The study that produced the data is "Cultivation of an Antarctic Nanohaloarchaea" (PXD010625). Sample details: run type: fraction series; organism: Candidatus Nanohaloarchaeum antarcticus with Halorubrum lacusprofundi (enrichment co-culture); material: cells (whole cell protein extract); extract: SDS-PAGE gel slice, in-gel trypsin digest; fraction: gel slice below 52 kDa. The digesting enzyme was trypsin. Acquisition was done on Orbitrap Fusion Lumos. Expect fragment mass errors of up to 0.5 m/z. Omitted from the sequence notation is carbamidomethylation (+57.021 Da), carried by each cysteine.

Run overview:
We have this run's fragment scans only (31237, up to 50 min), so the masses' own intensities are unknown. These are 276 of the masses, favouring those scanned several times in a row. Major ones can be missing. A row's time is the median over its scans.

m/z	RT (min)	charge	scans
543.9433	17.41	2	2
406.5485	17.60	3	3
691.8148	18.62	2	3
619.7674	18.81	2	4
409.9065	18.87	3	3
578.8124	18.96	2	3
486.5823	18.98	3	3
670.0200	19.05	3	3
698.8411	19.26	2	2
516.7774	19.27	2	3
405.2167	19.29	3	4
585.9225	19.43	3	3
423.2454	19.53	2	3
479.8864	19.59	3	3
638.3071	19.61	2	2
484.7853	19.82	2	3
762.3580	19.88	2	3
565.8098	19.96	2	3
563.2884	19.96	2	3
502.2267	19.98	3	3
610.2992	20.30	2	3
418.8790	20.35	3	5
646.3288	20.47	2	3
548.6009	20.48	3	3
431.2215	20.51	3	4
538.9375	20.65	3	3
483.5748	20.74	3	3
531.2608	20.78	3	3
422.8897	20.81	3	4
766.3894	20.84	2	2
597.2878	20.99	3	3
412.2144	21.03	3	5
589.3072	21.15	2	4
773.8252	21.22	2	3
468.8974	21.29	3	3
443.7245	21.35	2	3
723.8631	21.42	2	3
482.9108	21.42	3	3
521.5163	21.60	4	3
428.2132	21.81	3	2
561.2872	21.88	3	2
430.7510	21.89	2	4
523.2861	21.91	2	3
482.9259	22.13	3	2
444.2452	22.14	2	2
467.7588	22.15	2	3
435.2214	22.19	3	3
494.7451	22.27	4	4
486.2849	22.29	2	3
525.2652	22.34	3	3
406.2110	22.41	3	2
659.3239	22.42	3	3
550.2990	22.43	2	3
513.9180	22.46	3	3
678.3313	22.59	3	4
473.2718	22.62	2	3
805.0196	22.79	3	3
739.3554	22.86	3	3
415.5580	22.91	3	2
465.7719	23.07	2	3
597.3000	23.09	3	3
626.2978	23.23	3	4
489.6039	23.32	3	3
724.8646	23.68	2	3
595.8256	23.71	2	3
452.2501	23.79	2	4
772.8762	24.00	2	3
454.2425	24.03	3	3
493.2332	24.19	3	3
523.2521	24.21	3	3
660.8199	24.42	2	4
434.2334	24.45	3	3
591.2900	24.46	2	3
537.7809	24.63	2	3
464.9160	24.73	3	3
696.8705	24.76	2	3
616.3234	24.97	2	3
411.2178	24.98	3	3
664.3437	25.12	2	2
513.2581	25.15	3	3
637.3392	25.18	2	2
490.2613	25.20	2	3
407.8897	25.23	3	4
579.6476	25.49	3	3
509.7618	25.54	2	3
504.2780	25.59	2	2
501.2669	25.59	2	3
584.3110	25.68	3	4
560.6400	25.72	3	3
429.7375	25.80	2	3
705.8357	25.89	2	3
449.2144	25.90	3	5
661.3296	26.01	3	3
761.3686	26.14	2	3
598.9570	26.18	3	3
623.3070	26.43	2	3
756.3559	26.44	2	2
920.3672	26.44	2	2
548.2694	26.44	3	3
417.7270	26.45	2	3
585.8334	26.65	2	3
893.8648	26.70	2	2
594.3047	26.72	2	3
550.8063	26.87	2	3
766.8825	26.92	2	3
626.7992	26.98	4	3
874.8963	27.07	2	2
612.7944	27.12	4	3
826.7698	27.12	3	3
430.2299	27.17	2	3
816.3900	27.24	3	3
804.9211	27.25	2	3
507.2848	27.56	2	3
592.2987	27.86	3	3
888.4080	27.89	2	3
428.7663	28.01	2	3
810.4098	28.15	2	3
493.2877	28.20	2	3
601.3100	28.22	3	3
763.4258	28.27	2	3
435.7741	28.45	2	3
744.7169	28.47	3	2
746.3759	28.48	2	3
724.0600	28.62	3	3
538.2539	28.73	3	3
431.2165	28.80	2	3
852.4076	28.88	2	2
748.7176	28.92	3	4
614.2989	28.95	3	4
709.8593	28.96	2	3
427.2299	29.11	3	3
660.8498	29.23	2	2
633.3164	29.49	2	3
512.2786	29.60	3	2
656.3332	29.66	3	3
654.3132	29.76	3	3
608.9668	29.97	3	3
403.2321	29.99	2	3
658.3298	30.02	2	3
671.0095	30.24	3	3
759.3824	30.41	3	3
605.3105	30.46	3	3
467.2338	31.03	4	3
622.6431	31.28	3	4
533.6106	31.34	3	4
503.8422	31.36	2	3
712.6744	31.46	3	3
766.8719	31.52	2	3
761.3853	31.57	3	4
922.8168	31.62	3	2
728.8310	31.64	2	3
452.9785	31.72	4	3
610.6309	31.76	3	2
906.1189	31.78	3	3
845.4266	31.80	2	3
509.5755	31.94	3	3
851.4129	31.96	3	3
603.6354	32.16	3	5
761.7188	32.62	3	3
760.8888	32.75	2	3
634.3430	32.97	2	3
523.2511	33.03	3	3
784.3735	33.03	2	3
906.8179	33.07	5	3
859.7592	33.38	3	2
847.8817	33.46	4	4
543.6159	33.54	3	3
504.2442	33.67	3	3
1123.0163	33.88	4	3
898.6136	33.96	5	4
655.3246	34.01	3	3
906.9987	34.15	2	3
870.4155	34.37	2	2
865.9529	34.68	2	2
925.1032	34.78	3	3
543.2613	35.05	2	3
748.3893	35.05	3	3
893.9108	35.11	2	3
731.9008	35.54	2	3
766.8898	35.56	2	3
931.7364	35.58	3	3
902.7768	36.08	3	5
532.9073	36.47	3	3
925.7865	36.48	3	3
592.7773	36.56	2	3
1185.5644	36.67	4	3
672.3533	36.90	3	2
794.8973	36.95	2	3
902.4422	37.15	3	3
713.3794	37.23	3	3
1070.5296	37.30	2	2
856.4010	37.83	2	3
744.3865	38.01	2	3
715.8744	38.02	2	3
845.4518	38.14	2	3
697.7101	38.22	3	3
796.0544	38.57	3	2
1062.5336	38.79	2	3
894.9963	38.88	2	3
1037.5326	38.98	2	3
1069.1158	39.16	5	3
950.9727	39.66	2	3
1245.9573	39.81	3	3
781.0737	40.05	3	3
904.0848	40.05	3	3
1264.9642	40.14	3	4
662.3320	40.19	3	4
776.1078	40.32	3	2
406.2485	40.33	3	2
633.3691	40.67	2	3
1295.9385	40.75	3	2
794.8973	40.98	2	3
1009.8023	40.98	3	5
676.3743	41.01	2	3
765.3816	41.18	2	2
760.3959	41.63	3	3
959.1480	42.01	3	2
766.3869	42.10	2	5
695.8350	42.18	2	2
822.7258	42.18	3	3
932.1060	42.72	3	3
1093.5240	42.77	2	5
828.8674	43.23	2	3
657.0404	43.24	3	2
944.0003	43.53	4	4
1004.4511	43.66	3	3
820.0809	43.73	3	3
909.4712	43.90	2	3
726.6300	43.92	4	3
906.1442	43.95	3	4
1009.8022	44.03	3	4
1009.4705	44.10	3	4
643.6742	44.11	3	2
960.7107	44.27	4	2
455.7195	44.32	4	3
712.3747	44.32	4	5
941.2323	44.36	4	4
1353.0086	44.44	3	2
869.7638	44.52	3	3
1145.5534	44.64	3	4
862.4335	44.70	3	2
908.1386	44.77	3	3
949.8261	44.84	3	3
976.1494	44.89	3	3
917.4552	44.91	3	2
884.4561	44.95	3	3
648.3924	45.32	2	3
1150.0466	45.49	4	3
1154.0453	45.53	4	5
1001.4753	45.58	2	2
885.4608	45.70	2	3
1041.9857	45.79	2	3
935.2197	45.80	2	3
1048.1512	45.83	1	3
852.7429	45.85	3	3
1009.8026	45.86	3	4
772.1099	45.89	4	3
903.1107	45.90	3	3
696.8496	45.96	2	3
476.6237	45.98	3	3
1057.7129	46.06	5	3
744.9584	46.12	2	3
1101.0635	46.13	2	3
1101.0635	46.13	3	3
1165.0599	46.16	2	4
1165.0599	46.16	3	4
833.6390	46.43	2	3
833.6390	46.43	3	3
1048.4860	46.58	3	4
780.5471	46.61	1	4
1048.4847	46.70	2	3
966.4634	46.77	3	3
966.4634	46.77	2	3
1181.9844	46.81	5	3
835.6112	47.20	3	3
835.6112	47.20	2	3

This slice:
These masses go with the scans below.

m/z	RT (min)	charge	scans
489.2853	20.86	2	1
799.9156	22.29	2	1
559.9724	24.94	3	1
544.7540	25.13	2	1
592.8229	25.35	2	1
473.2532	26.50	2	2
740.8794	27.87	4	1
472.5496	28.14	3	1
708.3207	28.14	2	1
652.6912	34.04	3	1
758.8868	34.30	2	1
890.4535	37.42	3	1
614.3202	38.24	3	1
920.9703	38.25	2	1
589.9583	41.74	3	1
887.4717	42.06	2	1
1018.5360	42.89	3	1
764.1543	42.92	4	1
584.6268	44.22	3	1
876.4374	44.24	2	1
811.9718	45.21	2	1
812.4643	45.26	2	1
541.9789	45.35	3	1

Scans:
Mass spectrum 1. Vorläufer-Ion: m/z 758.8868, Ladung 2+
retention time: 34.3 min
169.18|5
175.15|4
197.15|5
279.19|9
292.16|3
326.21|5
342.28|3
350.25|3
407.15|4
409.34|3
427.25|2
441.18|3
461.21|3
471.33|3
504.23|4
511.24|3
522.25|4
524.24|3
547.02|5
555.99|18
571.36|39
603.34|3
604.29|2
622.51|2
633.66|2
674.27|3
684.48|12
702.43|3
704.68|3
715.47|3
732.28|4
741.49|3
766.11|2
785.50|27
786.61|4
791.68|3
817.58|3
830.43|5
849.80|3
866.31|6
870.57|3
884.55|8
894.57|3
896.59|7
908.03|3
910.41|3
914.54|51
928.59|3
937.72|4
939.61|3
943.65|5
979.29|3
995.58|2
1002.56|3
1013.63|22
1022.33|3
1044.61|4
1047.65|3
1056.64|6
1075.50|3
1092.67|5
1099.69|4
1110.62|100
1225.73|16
Fragment matches: 175.15: y1, 292.16: b3, 407.15: b4, 504.23: b5, 555.99: y10^2+, 571.36: y5, 603.34: b6, 684.48: y6, 732.28: b7, 785.50: y7, 786.61: y7 isotope, 896.59: y8-H2O, 914.54: y8, 995.58: y9-H2O, 1013.63: y9, 1092.67: y10-H2O, 1110.62: y10, 1225.73: y11
Top candidate: GAYDPVETLPALDR
ID confidence: 99%
Alternative assignments: -

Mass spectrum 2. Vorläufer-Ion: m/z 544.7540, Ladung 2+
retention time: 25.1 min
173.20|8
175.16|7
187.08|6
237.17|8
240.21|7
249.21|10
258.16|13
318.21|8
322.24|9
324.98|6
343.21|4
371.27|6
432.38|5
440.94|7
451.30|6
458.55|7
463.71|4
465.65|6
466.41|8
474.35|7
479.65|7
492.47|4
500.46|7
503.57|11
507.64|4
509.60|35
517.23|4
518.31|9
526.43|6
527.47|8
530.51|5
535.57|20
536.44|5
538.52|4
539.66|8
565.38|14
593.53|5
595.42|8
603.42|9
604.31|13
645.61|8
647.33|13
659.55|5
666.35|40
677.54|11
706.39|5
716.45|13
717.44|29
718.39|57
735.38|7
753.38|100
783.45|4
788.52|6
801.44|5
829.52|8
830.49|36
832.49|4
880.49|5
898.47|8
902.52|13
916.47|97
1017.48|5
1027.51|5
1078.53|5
Fragment matches: 173.20: b2, 175.16: y1, 318.21: b3-H2O, 322.24: y2, 451.30: y3, 509.60: y8^2+, 535.57: p-H2O^2+, 565.38: y4, 666.35: y5, 735.38: y6-H2O, 753.38: y6, 898.47: y7-H2O, 916.47: y7, 1017.48: y8
Top candidate: ATYSTNEFR
ID confidence: 99%
Alternative assignments: -

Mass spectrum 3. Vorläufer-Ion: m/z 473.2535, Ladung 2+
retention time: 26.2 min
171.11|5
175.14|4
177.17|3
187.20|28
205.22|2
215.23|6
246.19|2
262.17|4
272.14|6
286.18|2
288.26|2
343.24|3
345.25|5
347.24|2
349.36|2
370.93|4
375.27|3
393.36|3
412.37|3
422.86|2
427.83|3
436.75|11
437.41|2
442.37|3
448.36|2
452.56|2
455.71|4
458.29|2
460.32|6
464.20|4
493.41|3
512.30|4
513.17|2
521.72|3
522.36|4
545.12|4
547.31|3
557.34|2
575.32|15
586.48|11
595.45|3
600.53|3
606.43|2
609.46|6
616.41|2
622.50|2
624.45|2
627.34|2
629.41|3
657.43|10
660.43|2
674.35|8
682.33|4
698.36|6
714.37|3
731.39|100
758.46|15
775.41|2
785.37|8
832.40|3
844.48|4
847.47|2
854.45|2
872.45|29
Fragment matches: 175.14: y1, 187.20: a2, 215.23: b2, 272.14: b3, 343.24: a4, 345.25: y3, 460.32: y4, 575.32: y5, 657.43: y6-NH3, 674.35: y6, 714.37: y7-NH3, 731.39: y7, 844.48: y8
Top candidate: TLGVDDAVR
ID confidence: 95%
Alternative assignments: -

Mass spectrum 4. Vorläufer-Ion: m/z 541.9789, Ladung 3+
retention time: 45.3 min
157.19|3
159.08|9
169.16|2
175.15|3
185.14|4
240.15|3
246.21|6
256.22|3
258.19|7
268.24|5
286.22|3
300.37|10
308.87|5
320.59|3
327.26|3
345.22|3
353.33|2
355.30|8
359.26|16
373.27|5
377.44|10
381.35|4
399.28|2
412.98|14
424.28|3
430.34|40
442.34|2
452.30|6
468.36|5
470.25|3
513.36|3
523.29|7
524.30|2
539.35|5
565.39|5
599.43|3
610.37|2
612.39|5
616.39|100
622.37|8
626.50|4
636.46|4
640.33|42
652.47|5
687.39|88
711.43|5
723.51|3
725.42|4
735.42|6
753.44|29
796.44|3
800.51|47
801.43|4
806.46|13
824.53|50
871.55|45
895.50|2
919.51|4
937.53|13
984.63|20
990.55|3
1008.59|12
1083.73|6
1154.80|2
Fragment matches: 157.19: y1-H2O, 159.08: immonium W, 175.15: y1, 246.21: y2, 258.19: a3, 268.24: b3-H2O, 286.22: b3, 345.22: a4, 359.26: y3, 373.27: b4, 377.44: b8^2+, 412.98: b9^2+, 430.34: y4, 452.30: b5-H2O, 470.25: b5, 523.29: b6-H2O, 612.39: a7, 616.39: y5, 622.37: b7-H2O, 626.50: y12^2+, 640.33: b7, 687.39: y6, 735.42: b8-H2O, 753.44: b8, 800.51: y7, 801.43: y7 isotope, 806.46: b9-H2O, 824.53: b9, 871.55: y8, 919.51: b10-H2O, 937.53: b10, 984.63: y9, 990.55: b11-H2O, 1008.59: b11, 1083.73: y10, 1154.80: y11
Top candidate: N[Deamidated]GLSPAVLALAWALAR
ID confidence: 98%
Alternative assignments: -

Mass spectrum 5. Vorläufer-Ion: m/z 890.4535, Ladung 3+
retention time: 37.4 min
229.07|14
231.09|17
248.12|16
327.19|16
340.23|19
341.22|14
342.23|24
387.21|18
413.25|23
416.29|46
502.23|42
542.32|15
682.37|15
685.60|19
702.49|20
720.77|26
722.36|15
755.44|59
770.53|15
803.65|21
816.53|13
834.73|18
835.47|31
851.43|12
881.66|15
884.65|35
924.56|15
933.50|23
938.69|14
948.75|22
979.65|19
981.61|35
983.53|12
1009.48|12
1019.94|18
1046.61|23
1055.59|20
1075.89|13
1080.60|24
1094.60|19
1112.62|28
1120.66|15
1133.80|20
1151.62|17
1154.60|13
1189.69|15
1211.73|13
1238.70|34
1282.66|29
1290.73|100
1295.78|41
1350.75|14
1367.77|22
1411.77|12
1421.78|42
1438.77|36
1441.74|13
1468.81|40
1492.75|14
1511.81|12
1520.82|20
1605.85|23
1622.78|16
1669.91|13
Fragment matches: none made
Top candidate: unknown

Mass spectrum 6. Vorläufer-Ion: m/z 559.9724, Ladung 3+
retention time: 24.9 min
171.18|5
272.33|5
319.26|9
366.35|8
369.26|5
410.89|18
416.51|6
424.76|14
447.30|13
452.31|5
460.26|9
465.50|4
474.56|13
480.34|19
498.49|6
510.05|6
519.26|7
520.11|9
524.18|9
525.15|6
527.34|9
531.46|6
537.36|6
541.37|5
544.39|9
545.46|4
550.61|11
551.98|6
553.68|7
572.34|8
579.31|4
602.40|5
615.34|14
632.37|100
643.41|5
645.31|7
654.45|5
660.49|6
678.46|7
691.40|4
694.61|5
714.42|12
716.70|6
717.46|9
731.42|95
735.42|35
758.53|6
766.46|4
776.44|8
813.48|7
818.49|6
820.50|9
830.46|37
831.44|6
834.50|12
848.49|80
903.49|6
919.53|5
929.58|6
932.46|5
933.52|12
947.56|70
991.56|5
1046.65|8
Fragment matches: 319.26: y3, 366.35: y7^2+, 424.76: b8^2+, 447.30: y4, 452.31: a4, 474.56: b9^2+, 480.34: b4, 524.18: b10^2+, 544.39: y5-NH3, 545.46: y5-NH3 isotope, 615.34: y6-NH3, 632.37: y6, 660.49: b6-H2O, 678.46: b6, 714.42: y7-NH3, 717.46: b7-H2O, 731.42: y7, 735.42: b7, 813.48: y8-NH3, 830.46: y8, 848.49: b8, 929.58: b9-H2O, 947.56: b9, 1046.65: b10
Top candidate: LTHQPTGIVVANQSGR
ID confidence: 99%
Alternative assignments: -

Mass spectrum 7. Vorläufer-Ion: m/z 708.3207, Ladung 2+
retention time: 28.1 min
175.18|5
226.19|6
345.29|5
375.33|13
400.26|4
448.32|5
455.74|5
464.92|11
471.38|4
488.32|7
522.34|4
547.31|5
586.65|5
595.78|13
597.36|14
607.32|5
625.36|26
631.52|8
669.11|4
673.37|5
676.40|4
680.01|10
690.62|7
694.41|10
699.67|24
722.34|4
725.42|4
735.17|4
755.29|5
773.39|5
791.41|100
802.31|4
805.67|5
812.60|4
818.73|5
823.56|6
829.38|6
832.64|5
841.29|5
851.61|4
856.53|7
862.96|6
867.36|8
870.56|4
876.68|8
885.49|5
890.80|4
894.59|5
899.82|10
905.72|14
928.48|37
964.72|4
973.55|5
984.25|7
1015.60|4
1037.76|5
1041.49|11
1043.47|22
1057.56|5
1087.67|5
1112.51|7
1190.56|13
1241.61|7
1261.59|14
Fragment matches: 175.18: y1, 226.19: b3, 345.29: a4, 375.33: y3, 464.92: y8^2+, 488.32: b5, 522.34: y9^2+, 547.31: y5, 595.78: y10^2+, 597.36: a6, 607.32: b6-H2O, 625.36: b6, 631.52: y11^2+, 676.40: y6-H2O, 680.01: y12^2+, 694.41: y6, 699.67: p-H2O^2+, 722.34: b7, 773.39: y7-H2O, 791.41: y7, 928.48: y8, 1041.49: b10, 1043.47: y9, 1112.51: b11, 1190.56: y10, 1241.61: b12, 1261.59: y11
Top candidate: GPAFDHPFGDAER
ID confidence: 99%
Alternative assignments: -

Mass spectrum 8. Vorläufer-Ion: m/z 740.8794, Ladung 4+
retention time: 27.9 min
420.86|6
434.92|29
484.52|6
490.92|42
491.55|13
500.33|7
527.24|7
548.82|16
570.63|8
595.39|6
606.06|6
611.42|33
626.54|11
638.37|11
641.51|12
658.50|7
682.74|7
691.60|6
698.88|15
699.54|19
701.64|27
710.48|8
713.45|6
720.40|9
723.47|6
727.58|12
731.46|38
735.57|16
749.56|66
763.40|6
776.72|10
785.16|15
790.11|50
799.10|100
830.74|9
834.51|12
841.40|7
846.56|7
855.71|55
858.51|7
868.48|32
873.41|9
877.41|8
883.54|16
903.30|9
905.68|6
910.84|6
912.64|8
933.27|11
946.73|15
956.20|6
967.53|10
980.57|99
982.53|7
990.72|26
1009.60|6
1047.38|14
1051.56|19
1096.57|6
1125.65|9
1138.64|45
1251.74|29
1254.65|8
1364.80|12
Fragment matches: 434.92: b8^2+, 490.92: y9^2+, 491.55: b9^2+, 548.82: b10^2+, 606.06: b12^2+, 626.54: y12^2+, 641.51: b13^2+, 658.50: y6, 698.88: b14^2+, 713.45: b7-H2O, 723.47: y14-H2O^2+, 731.46: b7, 749.56: b15^2+, 790.11: b16-H2O^2+, 799.10: b16^2+, 830.74: b25^3+, 846.56: b17-H2O^2+, 855.71: b17^2+, 868.48: b8, 883.54: y8, 933.27: y19^2+, 946.73: b19-H2O^2+, 980.57: y9, 990.72: y20^2+, 1047.38: y21^2+, 1051.56: y10, 1096.57: b10, 1138.64: y11, 1251.74: y12, 1364.80: y13
Top candidate: TREDASAHLDGGADTVIISAPPKGEEPVK
ID confidence: 99%
Alternative assignments: -

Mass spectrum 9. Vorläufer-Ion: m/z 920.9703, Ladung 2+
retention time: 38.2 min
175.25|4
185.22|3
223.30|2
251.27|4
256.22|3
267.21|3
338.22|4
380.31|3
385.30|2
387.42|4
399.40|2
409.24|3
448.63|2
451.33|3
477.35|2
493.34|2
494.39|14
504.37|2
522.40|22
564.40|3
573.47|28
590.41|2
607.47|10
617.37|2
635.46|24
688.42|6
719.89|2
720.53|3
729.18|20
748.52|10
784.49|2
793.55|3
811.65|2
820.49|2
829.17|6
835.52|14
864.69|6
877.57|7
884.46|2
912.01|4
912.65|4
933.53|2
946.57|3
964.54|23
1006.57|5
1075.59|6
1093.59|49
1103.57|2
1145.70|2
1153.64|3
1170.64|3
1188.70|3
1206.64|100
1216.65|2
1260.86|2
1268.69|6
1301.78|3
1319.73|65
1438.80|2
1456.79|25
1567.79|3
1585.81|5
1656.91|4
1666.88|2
Fragment matches: 175.25: y1, 185.22: b2, 385.30: b4, 387.42: y3, 494.39: a5, 504.37: b5-H2O, 522.40: b5, 573.47: y5, 607.47: a6, 617.37: b6-H2O, 635.46: b6, 688.42: y6, 720.53: a7, 729.18: y12^2+, 748.52: b7, 793.55: y13^2+, 829.17: y14^2+, 835.52: y7, 864.69: y15^2+, 877.57: b8, 912.01: p-H2O^2+, 946.57: y8-H2O, 964.54: y8, 1006.57: b9, 1075.59: y9-H2O, 1093.59: y9, 1153.64: b10, 1188.70: y10-H2O, 1206.64: y10, 1268.69: b11, 1301.78: y11-H2O, 1319.73: y11, 1438.80: y12-H2O, 1456.79: y12, 1585.81: y13, 1656.91: y14, 1666.88: b15
Top candidate: LAAEHLLEEFDGELVR
ID confidence: 90%
Alternative assignments: -

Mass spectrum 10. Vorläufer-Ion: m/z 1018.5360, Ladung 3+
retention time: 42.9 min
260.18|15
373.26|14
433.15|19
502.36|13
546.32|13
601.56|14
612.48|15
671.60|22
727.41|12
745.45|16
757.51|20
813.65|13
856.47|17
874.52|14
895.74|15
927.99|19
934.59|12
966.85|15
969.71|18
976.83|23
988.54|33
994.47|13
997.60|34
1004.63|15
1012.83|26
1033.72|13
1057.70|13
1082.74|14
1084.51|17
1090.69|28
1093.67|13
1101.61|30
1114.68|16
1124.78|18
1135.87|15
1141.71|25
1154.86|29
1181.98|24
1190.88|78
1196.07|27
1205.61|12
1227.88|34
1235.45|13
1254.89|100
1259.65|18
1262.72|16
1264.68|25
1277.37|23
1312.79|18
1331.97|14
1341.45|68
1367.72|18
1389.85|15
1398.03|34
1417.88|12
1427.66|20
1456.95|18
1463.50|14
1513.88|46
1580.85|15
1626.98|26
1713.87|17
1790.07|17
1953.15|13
Fragment matches: 260.18: y2, 373.26: y3, 433.15: b4, 502.36: y4, 546.32: b5, 601.56: y5, 671.60: y11^2+, 727.41: b7-H2O, 745.45: b7, 757.51: y13^2+, 856.47: b8-H2O, 874.52: b8, 895.74: y15^2+, 927.99: y23^3+, 988.54: b9, 1012.83: p-H2O^3+, 1033.72: y17^2+, 1084.51: b10-NH3, 1090.69: y18^2+, 1101.61: b10, 1190.88: y20^2+, 1254.89: y21^2+, 1264.68: b11, 1341.45: b23^2+, 1398.03: b24^2+, 1427.66: b12, 1456.95: y12, 1513.88: y13, 1626.98: y14, 1790.07: y15, 1953.15: y16
Top candidate: SANCLKAENIYYIGDLIQRTEVELLK
ID confidence: 99%
Alternative assignments: -

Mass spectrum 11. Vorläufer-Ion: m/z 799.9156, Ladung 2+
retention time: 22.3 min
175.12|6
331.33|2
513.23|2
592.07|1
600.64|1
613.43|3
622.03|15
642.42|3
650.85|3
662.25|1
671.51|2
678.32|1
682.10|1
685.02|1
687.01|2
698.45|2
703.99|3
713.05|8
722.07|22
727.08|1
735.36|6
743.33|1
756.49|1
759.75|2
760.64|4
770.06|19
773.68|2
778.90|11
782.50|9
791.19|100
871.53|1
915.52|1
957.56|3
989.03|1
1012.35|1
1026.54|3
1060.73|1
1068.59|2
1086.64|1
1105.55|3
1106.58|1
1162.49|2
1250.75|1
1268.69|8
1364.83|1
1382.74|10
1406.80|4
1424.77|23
Fragment matches: 175.12: y1, 331.33: y2, 622.03: y10^2+, 642.42: b6, 703.99: b13-H2O^2+, 713.05: b13^2+, 791.19: p-H2O^2+, 957.56: y8, 1026.54: b10, 1268.69: b12, 1406.80: b13-H2O, 1424.77: b13
Top candidate: AVADREPTGELERR
ID confidence: 85%
Alternative assignments: -

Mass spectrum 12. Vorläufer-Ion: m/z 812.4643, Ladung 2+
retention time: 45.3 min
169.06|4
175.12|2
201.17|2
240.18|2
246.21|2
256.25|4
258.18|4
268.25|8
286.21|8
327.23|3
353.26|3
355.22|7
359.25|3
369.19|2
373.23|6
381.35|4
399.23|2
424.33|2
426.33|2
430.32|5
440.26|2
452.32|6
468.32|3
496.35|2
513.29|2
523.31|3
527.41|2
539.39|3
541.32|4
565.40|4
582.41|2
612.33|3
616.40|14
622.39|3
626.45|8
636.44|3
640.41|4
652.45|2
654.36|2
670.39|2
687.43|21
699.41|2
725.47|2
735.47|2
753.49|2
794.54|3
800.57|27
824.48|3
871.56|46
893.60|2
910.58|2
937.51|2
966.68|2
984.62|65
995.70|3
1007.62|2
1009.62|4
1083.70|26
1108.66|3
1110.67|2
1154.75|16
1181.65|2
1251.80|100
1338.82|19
The same neutral mass as scan 4, at another charge and at about the same time. The peaks in common include scan 4's y5, y6, y7, y8, y9, y10, y11 and y12^2+.
Fragment matches: 175.12: y1, 246.21: y2, 258.18: a3, 268.25: b3-H2O, 286.21: b3, 355.22: b4-H2O, 359.25: y3, 373.23: b4, 430.32: y4, 452.32: b5-H2O, 523.31: b6-H2O, 541.32: b6, 612.33: a7, 616.40: y5, 622.39: b7-H2O, 626.45: y12^2+, 640.41: b7, 687.43: y6, 735.47: b8-H2O, 753.49: b8, 800.57: y7, 824.48: b9, 871.56: y8, 984.62: y9, 1083.70: y10, 1154.75: y11, 1251.80: y12, 1338.82: y13
Top candidate: N[Deamidated]GLSPAVLALAWALAR
ID confidence: 99%
Alternative assignments: -

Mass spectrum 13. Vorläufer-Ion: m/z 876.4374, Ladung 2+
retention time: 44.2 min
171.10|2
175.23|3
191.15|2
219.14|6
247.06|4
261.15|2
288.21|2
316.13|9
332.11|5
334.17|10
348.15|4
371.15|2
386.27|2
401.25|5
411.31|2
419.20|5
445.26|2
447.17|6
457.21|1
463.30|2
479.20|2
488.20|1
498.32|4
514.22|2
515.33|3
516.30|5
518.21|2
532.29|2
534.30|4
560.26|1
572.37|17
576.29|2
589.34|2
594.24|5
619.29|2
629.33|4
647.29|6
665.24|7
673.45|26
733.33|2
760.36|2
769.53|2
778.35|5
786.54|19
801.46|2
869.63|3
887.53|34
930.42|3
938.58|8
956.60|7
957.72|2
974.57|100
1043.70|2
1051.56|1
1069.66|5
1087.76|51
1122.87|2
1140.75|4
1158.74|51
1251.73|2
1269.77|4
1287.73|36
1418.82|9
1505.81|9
Fragment matches: 175.23: y1, 219.14: a2, 247.06: b2, 288.21: y2, 316.13: b3-H2O, 334.17: b3, 401.25: y3, 447.17: b4-H2O, 498.32: y4-NH3, 515.33: y4, 572.37: y5, 576.29: b5-H2O, 594.24: b5, 647.29: b6-H2O, 665.24: b6, 673.45: y6, 760.36: b7-H2O, 769.53: y7-NH3, 778.35: b7, 786.54: y7, 869.63: y8-H2O, 887.53: y8, 956.60: y9-H2O, 957.72: y9-H2O isotope, 974.57: y9, 1069.66: y10-H2O, 1087.76: y10, 1140.75: y11-H2O, 1158.74: y11, 1269.77: y12-H2O, 1287.73: y12, 1418.82: y13, 1505.81: y14
Top candidate: DMSMEALSTLTGNLLR
ID confidence: 99%
Alternative assignments: -

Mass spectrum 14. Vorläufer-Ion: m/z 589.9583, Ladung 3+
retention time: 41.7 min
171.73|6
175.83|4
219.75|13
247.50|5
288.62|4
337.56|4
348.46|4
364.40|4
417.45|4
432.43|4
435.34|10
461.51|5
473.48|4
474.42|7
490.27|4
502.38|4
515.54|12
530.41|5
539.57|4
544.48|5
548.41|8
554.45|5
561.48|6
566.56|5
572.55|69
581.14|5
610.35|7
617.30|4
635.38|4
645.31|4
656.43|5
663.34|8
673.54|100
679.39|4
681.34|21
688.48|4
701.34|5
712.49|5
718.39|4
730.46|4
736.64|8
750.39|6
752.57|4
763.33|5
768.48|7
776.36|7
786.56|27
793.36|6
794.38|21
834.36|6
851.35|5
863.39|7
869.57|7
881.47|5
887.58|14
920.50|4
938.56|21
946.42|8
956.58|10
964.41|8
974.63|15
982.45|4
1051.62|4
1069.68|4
Against scan 13, the neutral mass is about 15.99 Da heavier. Shared peaks include scan 13's y4, y5, y6, y7, y8 and y9. Moved by the same mass: scan 13's b5 to 610.35, b6 to 681.34, b7 to 794.38.
Fragment matches: 435.34: y8-H2O^2+, 515.54: y4, 544.48: y10^2+, 548.41: b10^2+, 554.45: y5-H2O, 572.55: y5, 610.35: b5, 656.43: y6-NH3, 663.34: b6-H2O, 673.54: y6, 681.34: b6, 776.36: b7-H2O, 786.56: y7, 794.38: b7, 863.39: b8-H2O, 881.47: b8, 887.58: y8, 956.58: y9-H2O, 974.63: y9, 982.45: b9
Top candidate: DMSM[Oxidation]EALSTLTGNLLR
ID confidence: 60%
Alternative assignments: DM[Oxidation]SMEALSTLTGNLLR (35%)
The fragments leave the site open.

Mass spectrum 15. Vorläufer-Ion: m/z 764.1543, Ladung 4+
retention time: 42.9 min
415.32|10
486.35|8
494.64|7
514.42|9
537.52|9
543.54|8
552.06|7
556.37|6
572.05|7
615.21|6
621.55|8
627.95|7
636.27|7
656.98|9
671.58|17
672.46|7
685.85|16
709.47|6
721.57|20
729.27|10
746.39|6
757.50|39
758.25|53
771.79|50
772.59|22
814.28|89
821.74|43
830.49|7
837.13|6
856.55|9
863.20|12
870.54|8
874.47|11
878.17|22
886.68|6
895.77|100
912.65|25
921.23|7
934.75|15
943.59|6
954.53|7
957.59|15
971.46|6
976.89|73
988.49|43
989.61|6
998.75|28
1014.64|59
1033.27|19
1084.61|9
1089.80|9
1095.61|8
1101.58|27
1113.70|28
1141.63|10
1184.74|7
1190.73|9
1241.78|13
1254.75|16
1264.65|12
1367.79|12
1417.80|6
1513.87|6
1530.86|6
The same neutral mass as scan 10, in a different charge state and at about the same time. Shared peaks include scan 10's b10, b11, y11^2+, y13, y13^2+, y15^2+, y20^2+ and y21^2+.
Fragment matches: 671.58: y11^2+, 729.27: y12^2+, 757.50: y13^2+, 814.28: y14^2+, 837.13: y21^3+, 874.47: b8, 886.68: y15-H2O^2+, 895.77: y15^2+, 971.46: b9-NH3, 976.89: y16^2+, 988.49: b9, 989.61: b9 isotope, 1084.61: b10-NH3, 1101.58: b10, 1190.73: y20^2+, 1254.75: y21^2+, 1264.65: b11, 1513.87: y13
Top candidate: SANCLKAENIYYIGDLIQRTEVELLK
ID confidence: 90%
Alternative assignments: -

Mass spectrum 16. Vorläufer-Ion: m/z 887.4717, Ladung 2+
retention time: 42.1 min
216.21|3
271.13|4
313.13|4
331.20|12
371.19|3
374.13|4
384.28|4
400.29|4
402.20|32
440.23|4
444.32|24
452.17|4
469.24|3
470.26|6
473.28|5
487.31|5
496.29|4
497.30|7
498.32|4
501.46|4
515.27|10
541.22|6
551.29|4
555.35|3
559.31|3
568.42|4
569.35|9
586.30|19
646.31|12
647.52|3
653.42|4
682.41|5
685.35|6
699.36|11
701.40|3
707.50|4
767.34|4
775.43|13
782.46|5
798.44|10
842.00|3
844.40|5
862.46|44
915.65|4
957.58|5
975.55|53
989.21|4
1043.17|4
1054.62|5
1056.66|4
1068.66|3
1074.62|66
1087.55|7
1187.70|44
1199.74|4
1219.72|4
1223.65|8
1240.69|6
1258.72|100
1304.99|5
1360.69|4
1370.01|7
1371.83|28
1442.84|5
Fragment matches: 313.13: b3-H2O, 331.20: b3, 374.13: a4, 384.28: b4-H2O, 402.20: b4, 444.32: y4, 487.31: a5, 497.30: b5-H2O, 515.27: b5, 559.31: y5, 568.42: b6-H2O, 569.35: b6-NH3, 586.30: b6, 646.31: y6, 682.41: b7-NH3, 699.36: b7, 775.43: y7, 798.44: b8, 844.40: y8-H2O, 862.46: y8, 957.58: y9-H2O, 975.55: y9, 1056.66: y10-H2O, 1074.62: y10, 1187.70: y11, 1240.69: y12-H2O, 1258.72: y12, 1371.83: y13, 1442.84: y14
Top candidate: DTNAIAIVLSESDGLVR isolated at M+1
ID confidence: 99%
Alternative assignments: -

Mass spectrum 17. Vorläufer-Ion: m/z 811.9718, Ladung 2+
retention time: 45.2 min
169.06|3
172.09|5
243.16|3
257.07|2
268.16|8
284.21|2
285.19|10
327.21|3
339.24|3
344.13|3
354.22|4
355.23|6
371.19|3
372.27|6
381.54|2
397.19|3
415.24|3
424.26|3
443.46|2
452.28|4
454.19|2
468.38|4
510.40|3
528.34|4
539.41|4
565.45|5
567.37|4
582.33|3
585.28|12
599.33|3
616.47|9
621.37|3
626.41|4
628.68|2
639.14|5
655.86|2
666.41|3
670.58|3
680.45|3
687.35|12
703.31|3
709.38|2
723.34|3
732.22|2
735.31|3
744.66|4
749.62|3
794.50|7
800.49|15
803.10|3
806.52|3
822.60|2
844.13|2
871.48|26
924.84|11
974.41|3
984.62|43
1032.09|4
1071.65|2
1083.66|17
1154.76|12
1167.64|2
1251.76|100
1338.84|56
Compared with scan 12, the neutral mass is about 0.98 Da lighter. Recurring here: that scan's y7, y8, y9, y10, y11, y12, y12^2+ and y13.
Fragment matches: 172.09: b2, 268.16: b3-NH3, 285.19: b3, 344.13: a4, 354.22: b4-H2O, 355.23: b4-NH3, 372.27: b4, 452.28: b5-NH3, 599.33: y5-NH3, 616.47: y5, 621.37: b7-H2O, 626.41: y12^2+, 687.35: y6, 800.49: y7, 803.10: p-H2O^2+, 806.52: b9-NH3, 871.48: y8, 984.62: y9, 1083.66: y10, 1154.76: y11, 1251.76: y12, 1338.84: y13
Top candidate: NGLSPAVLALAWALAR
ID confidence: 99%
Alternative assignments: -

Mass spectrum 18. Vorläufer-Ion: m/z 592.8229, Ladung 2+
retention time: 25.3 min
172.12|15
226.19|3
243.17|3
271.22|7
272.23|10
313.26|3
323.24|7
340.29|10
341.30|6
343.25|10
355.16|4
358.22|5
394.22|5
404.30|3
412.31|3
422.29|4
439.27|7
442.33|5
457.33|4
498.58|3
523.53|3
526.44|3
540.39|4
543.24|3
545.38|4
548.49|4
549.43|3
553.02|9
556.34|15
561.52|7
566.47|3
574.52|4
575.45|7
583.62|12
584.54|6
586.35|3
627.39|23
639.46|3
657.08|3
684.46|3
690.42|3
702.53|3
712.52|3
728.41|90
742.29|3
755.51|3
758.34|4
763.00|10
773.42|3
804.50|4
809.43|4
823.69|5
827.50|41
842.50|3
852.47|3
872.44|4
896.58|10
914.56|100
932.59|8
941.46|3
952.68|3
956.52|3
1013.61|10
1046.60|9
Fragment matches: 172.12: b2, 243.17: a3, 271.22: b3, 272.23: y2, 340.29: b4-H2O, 343.25: y3, 358.22: b4, 439.27: b5-H2O, 442.33: y4, 457.33: b5, 540.39: b6-H2O, 556.34: y5, 583.62: p-H2O^2+, 627.39: y6, 728.41: y7, 809.43: y8-H2O, 827.50: y8, 842.50: b9, 896.58: y9-H2O or b10-NH3, 914.56: y9, 1013.61: y10
Top candidate: GNVSVTANVAPR
ID confidence: 99%
Alternative assignments: -

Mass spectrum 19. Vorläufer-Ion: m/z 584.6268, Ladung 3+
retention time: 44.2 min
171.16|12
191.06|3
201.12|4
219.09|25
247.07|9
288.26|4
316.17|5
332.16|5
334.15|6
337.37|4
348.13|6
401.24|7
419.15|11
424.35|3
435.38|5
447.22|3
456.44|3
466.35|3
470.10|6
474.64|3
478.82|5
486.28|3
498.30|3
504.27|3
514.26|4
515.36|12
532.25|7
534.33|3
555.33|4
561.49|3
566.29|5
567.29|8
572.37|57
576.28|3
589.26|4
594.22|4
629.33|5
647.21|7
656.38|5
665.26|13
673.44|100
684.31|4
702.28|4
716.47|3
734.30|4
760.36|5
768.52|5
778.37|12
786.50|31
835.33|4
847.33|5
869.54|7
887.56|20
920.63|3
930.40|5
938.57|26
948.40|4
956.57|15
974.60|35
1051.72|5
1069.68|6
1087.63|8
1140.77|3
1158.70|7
The same neutral mass as scan 13, in a different charge state and at about the same time. The peaks in common include that scan's y4, y5, y6, y7, y8, y9, y10 and y11.
Fragment matches: 219.09: a2, 247.07: b2, 288.26: y2, 316.17: b3-H2O, 334.15: b3, 401.24: y3, 447.22: b4-H2O, 498.30: y4-NH3, 515.36: y4, 555.33: y5-NH3, 572.37: y5, 576.28: b5-H2O, 594.22: b5, 647.21: b6-H2O, 656.38: y6-NH3, 665.26: b6, 673.44: y6, 760.36: b7-H2O, 768.52: y7-H2O, 778.37: b7, 786.50: y7, 847.33: b8-H2O, 869.54: y8-H2O, 887.56: y8, 948.40: b9-H2O, 956.57: y9-H2O, 974.60: y9, 1069.68: y10-H2O, 1087.63: y10, 1158.70: y11
Top candidate: DMSMEALSTLTGNLLR
ID confidence: 99%
Alternative assignments: -

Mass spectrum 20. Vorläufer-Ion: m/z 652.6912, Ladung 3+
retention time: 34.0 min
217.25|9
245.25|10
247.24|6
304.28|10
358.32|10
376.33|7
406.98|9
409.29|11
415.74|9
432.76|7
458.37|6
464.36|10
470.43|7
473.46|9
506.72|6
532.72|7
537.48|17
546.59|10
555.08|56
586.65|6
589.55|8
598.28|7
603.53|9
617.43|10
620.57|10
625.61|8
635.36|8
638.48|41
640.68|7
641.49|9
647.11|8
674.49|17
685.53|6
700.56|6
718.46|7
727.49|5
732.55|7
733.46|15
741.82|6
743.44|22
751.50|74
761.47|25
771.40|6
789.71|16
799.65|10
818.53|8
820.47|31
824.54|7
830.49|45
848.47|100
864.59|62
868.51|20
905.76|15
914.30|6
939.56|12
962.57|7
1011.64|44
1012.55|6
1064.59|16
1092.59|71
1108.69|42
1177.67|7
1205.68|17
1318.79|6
Fragment matches: 245.25: y2-NH3, 376.33: y6^2+, 409.29: y3, 415.74: b8-H2O^2+, 432.76: y7^2+, 464.36: b9-H2O^2+, 470.43: b4, 473.46: b9^2+, 537.48: y4, 555.08: y9^2+, 603.53: b11^2+, 617.43: b5, 638.48: y5, 647.11: p-H2O^3+, 674.49: b6, 733.46: y6-H2O or a7, 743.44: b7-H2O, 751.50: y6, 761.47: b7, 830.49: b8-H2O, 848.47: b8, 864.59: y7, 905.76: b16^2+, 1011.64: y8, 1012.55: y8 isotope, 1092.59: b10, 1108.69: y9, 1205.68: b11, 1318.79: b12
Top candidate: LREAFGSSPFILTKFDK
ID confidence: 99%
Alternative assignments: -

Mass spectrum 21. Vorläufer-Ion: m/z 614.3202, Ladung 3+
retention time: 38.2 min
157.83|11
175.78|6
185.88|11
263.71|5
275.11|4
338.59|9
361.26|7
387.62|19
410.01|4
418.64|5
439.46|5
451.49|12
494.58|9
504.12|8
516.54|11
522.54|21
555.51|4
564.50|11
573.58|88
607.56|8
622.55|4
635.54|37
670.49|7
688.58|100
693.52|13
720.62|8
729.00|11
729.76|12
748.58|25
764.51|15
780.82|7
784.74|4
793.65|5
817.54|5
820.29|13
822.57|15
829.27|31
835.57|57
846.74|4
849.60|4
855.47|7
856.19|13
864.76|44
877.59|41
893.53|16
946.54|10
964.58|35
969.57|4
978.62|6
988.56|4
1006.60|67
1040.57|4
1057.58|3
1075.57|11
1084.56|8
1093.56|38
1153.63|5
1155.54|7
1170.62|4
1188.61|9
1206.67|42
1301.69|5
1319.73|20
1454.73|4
The same neutral mass as scan 9, in a different charge state and at about the same time. The peaks in common include that scan's y8, y9, y10, y11, y12^2+, y13^2+, y14^2+ and y15^2+.
Fragment matches: 387.62: y3, 418.64: y7^2+, 439.46: b8^2+, 504.12: b9^2+, 516.54: y4, 522.54: b5, 555.51: y5-H2O, 573.58: y5, 607.56: a6, 635.54: b6, 670.49: y6-H2O, 688.58: y6, 729.00: y12^2+, 748.58: b7, 793.65: y13^2+, 817.54: y7-H2O, 820.29: y14-H2O^2+, 829.27: y14^2+, 835.57: y7, 855.47: y15-H2O^2+, 864.76: y15^2+, 877.59: b8, 946.54: y8-H2O, 964.58: y8, 988.56: b9-H2O, 1006.60: b9, 1075.57: y9-H2O, 1093.56: y9, 1153.63: b10, 1206.67: y10, 1319.73: y11, 1454.73: b13
Top candidate: LAAEHLLEEFDGELVR
ID confidence: 99%
Alternative assignments: -

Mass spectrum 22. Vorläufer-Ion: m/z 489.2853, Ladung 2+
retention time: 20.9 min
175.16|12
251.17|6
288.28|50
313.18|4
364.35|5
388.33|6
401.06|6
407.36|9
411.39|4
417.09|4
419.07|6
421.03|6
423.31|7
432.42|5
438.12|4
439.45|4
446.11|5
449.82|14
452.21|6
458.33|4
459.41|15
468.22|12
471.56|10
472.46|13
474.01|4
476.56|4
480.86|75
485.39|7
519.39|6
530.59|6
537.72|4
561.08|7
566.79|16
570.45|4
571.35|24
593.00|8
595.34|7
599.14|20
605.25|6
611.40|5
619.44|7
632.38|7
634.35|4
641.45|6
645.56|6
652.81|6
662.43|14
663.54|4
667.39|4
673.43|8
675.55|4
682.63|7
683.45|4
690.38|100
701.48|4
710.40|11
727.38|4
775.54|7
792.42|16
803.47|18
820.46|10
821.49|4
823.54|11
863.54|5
Fragment matches: 175.16: y1, 251.17: b2, 288.28: y2, 407.36: b3, 571.35: y5, 662.43: a6, 673.43: b6-NH3, 690.38: b6, 710.40: y6-NH3, 727.38: y6, 775.54: a7, 803.47: b7, 823.54: y7-NH3
Top candidate: HLRPGEIR
ID confidence: 99%
Alternative assignments: -

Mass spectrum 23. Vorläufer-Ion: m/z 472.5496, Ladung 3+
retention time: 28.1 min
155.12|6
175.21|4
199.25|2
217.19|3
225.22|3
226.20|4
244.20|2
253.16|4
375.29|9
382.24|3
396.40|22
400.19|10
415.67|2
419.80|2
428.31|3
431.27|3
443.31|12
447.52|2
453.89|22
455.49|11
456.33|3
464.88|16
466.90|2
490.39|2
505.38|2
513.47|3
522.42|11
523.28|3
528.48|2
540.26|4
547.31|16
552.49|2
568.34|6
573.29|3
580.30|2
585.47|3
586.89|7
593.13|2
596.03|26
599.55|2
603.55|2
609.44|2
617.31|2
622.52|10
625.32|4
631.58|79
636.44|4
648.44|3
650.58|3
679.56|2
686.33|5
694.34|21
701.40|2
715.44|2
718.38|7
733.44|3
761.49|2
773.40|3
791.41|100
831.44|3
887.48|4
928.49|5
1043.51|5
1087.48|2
Same neutral mass as scan 7, in a different charge state and at about the same time. The peaks in common include that scan's y6, y7, y8, y8^2+, y9, y9^2+, y10^2+ and y11^2+.
Fragment matches: 155.12: b2, 175.21: y1, 226.20: b3, 375.29: y3, 396.40: y7^2+, 453.89: y12^3+, 464.88: y8^2+, 490.39: y4, 522.42: y9^2+, 547.31: y5, 596.03: y10^2+, 622.52: y11-H2O^2+, 625.32: b6, 631.58: y11^2+, 694.34: y6, 773.40: y7-H2O, 791.41: y7, 928.49: y8, 1043.51: y9
Top candidate: GPAFDHPFGDAER
ID confidence: 99%
Alternative assignments: -

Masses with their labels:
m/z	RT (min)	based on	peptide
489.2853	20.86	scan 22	HLRPGEIR
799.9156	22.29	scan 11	AVADREPTGELERR
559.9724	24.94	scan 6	LTHQPTGIVVANQSGR
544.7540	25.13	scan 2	ATYSTNEFR
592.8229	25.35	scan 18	GNVSVTANVAPR
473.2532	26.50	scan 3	TLGVDDAVR
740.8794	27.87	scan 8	TREDASAHLDGGADTVIISAPPKGEEPVK
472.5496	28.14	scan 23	GPAFDHPFGDAER
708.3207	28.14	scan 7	GPAFDHPFGDAER
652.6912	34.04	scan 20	LREAFGSSPFILTKFDK
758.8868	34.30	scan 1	GAYDPVETLPALDR
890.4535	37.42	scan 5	no label
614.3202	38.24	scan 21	LAAEHLLEEFDGELVR
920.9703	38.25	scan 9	LAAEHLLEEFDGELVR
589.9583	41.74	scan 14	DMSM[Oxidation]EALSTLTGNLLR (site uncertain)
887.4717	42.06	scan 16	DTNAIAIVLSESDGLVR isolated at M+1
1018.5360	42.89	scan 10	SANCLKAENIYYIGDLIQRTEVELLK
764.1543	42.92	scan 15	SANCLKAENIYYIGDLIQRTEVELLK
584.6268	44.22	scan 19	DMSMEALSTLTGNLLR
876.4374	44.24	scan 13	DMSMEALSTLTGNLLR
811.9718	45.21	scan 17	NGLSPAVLALAWALAR
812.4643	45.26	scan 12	N[Deamidated]GLSPAVLALAWALAR
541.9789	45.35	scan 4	N[Deamidated]GLSPAVLALAWALAR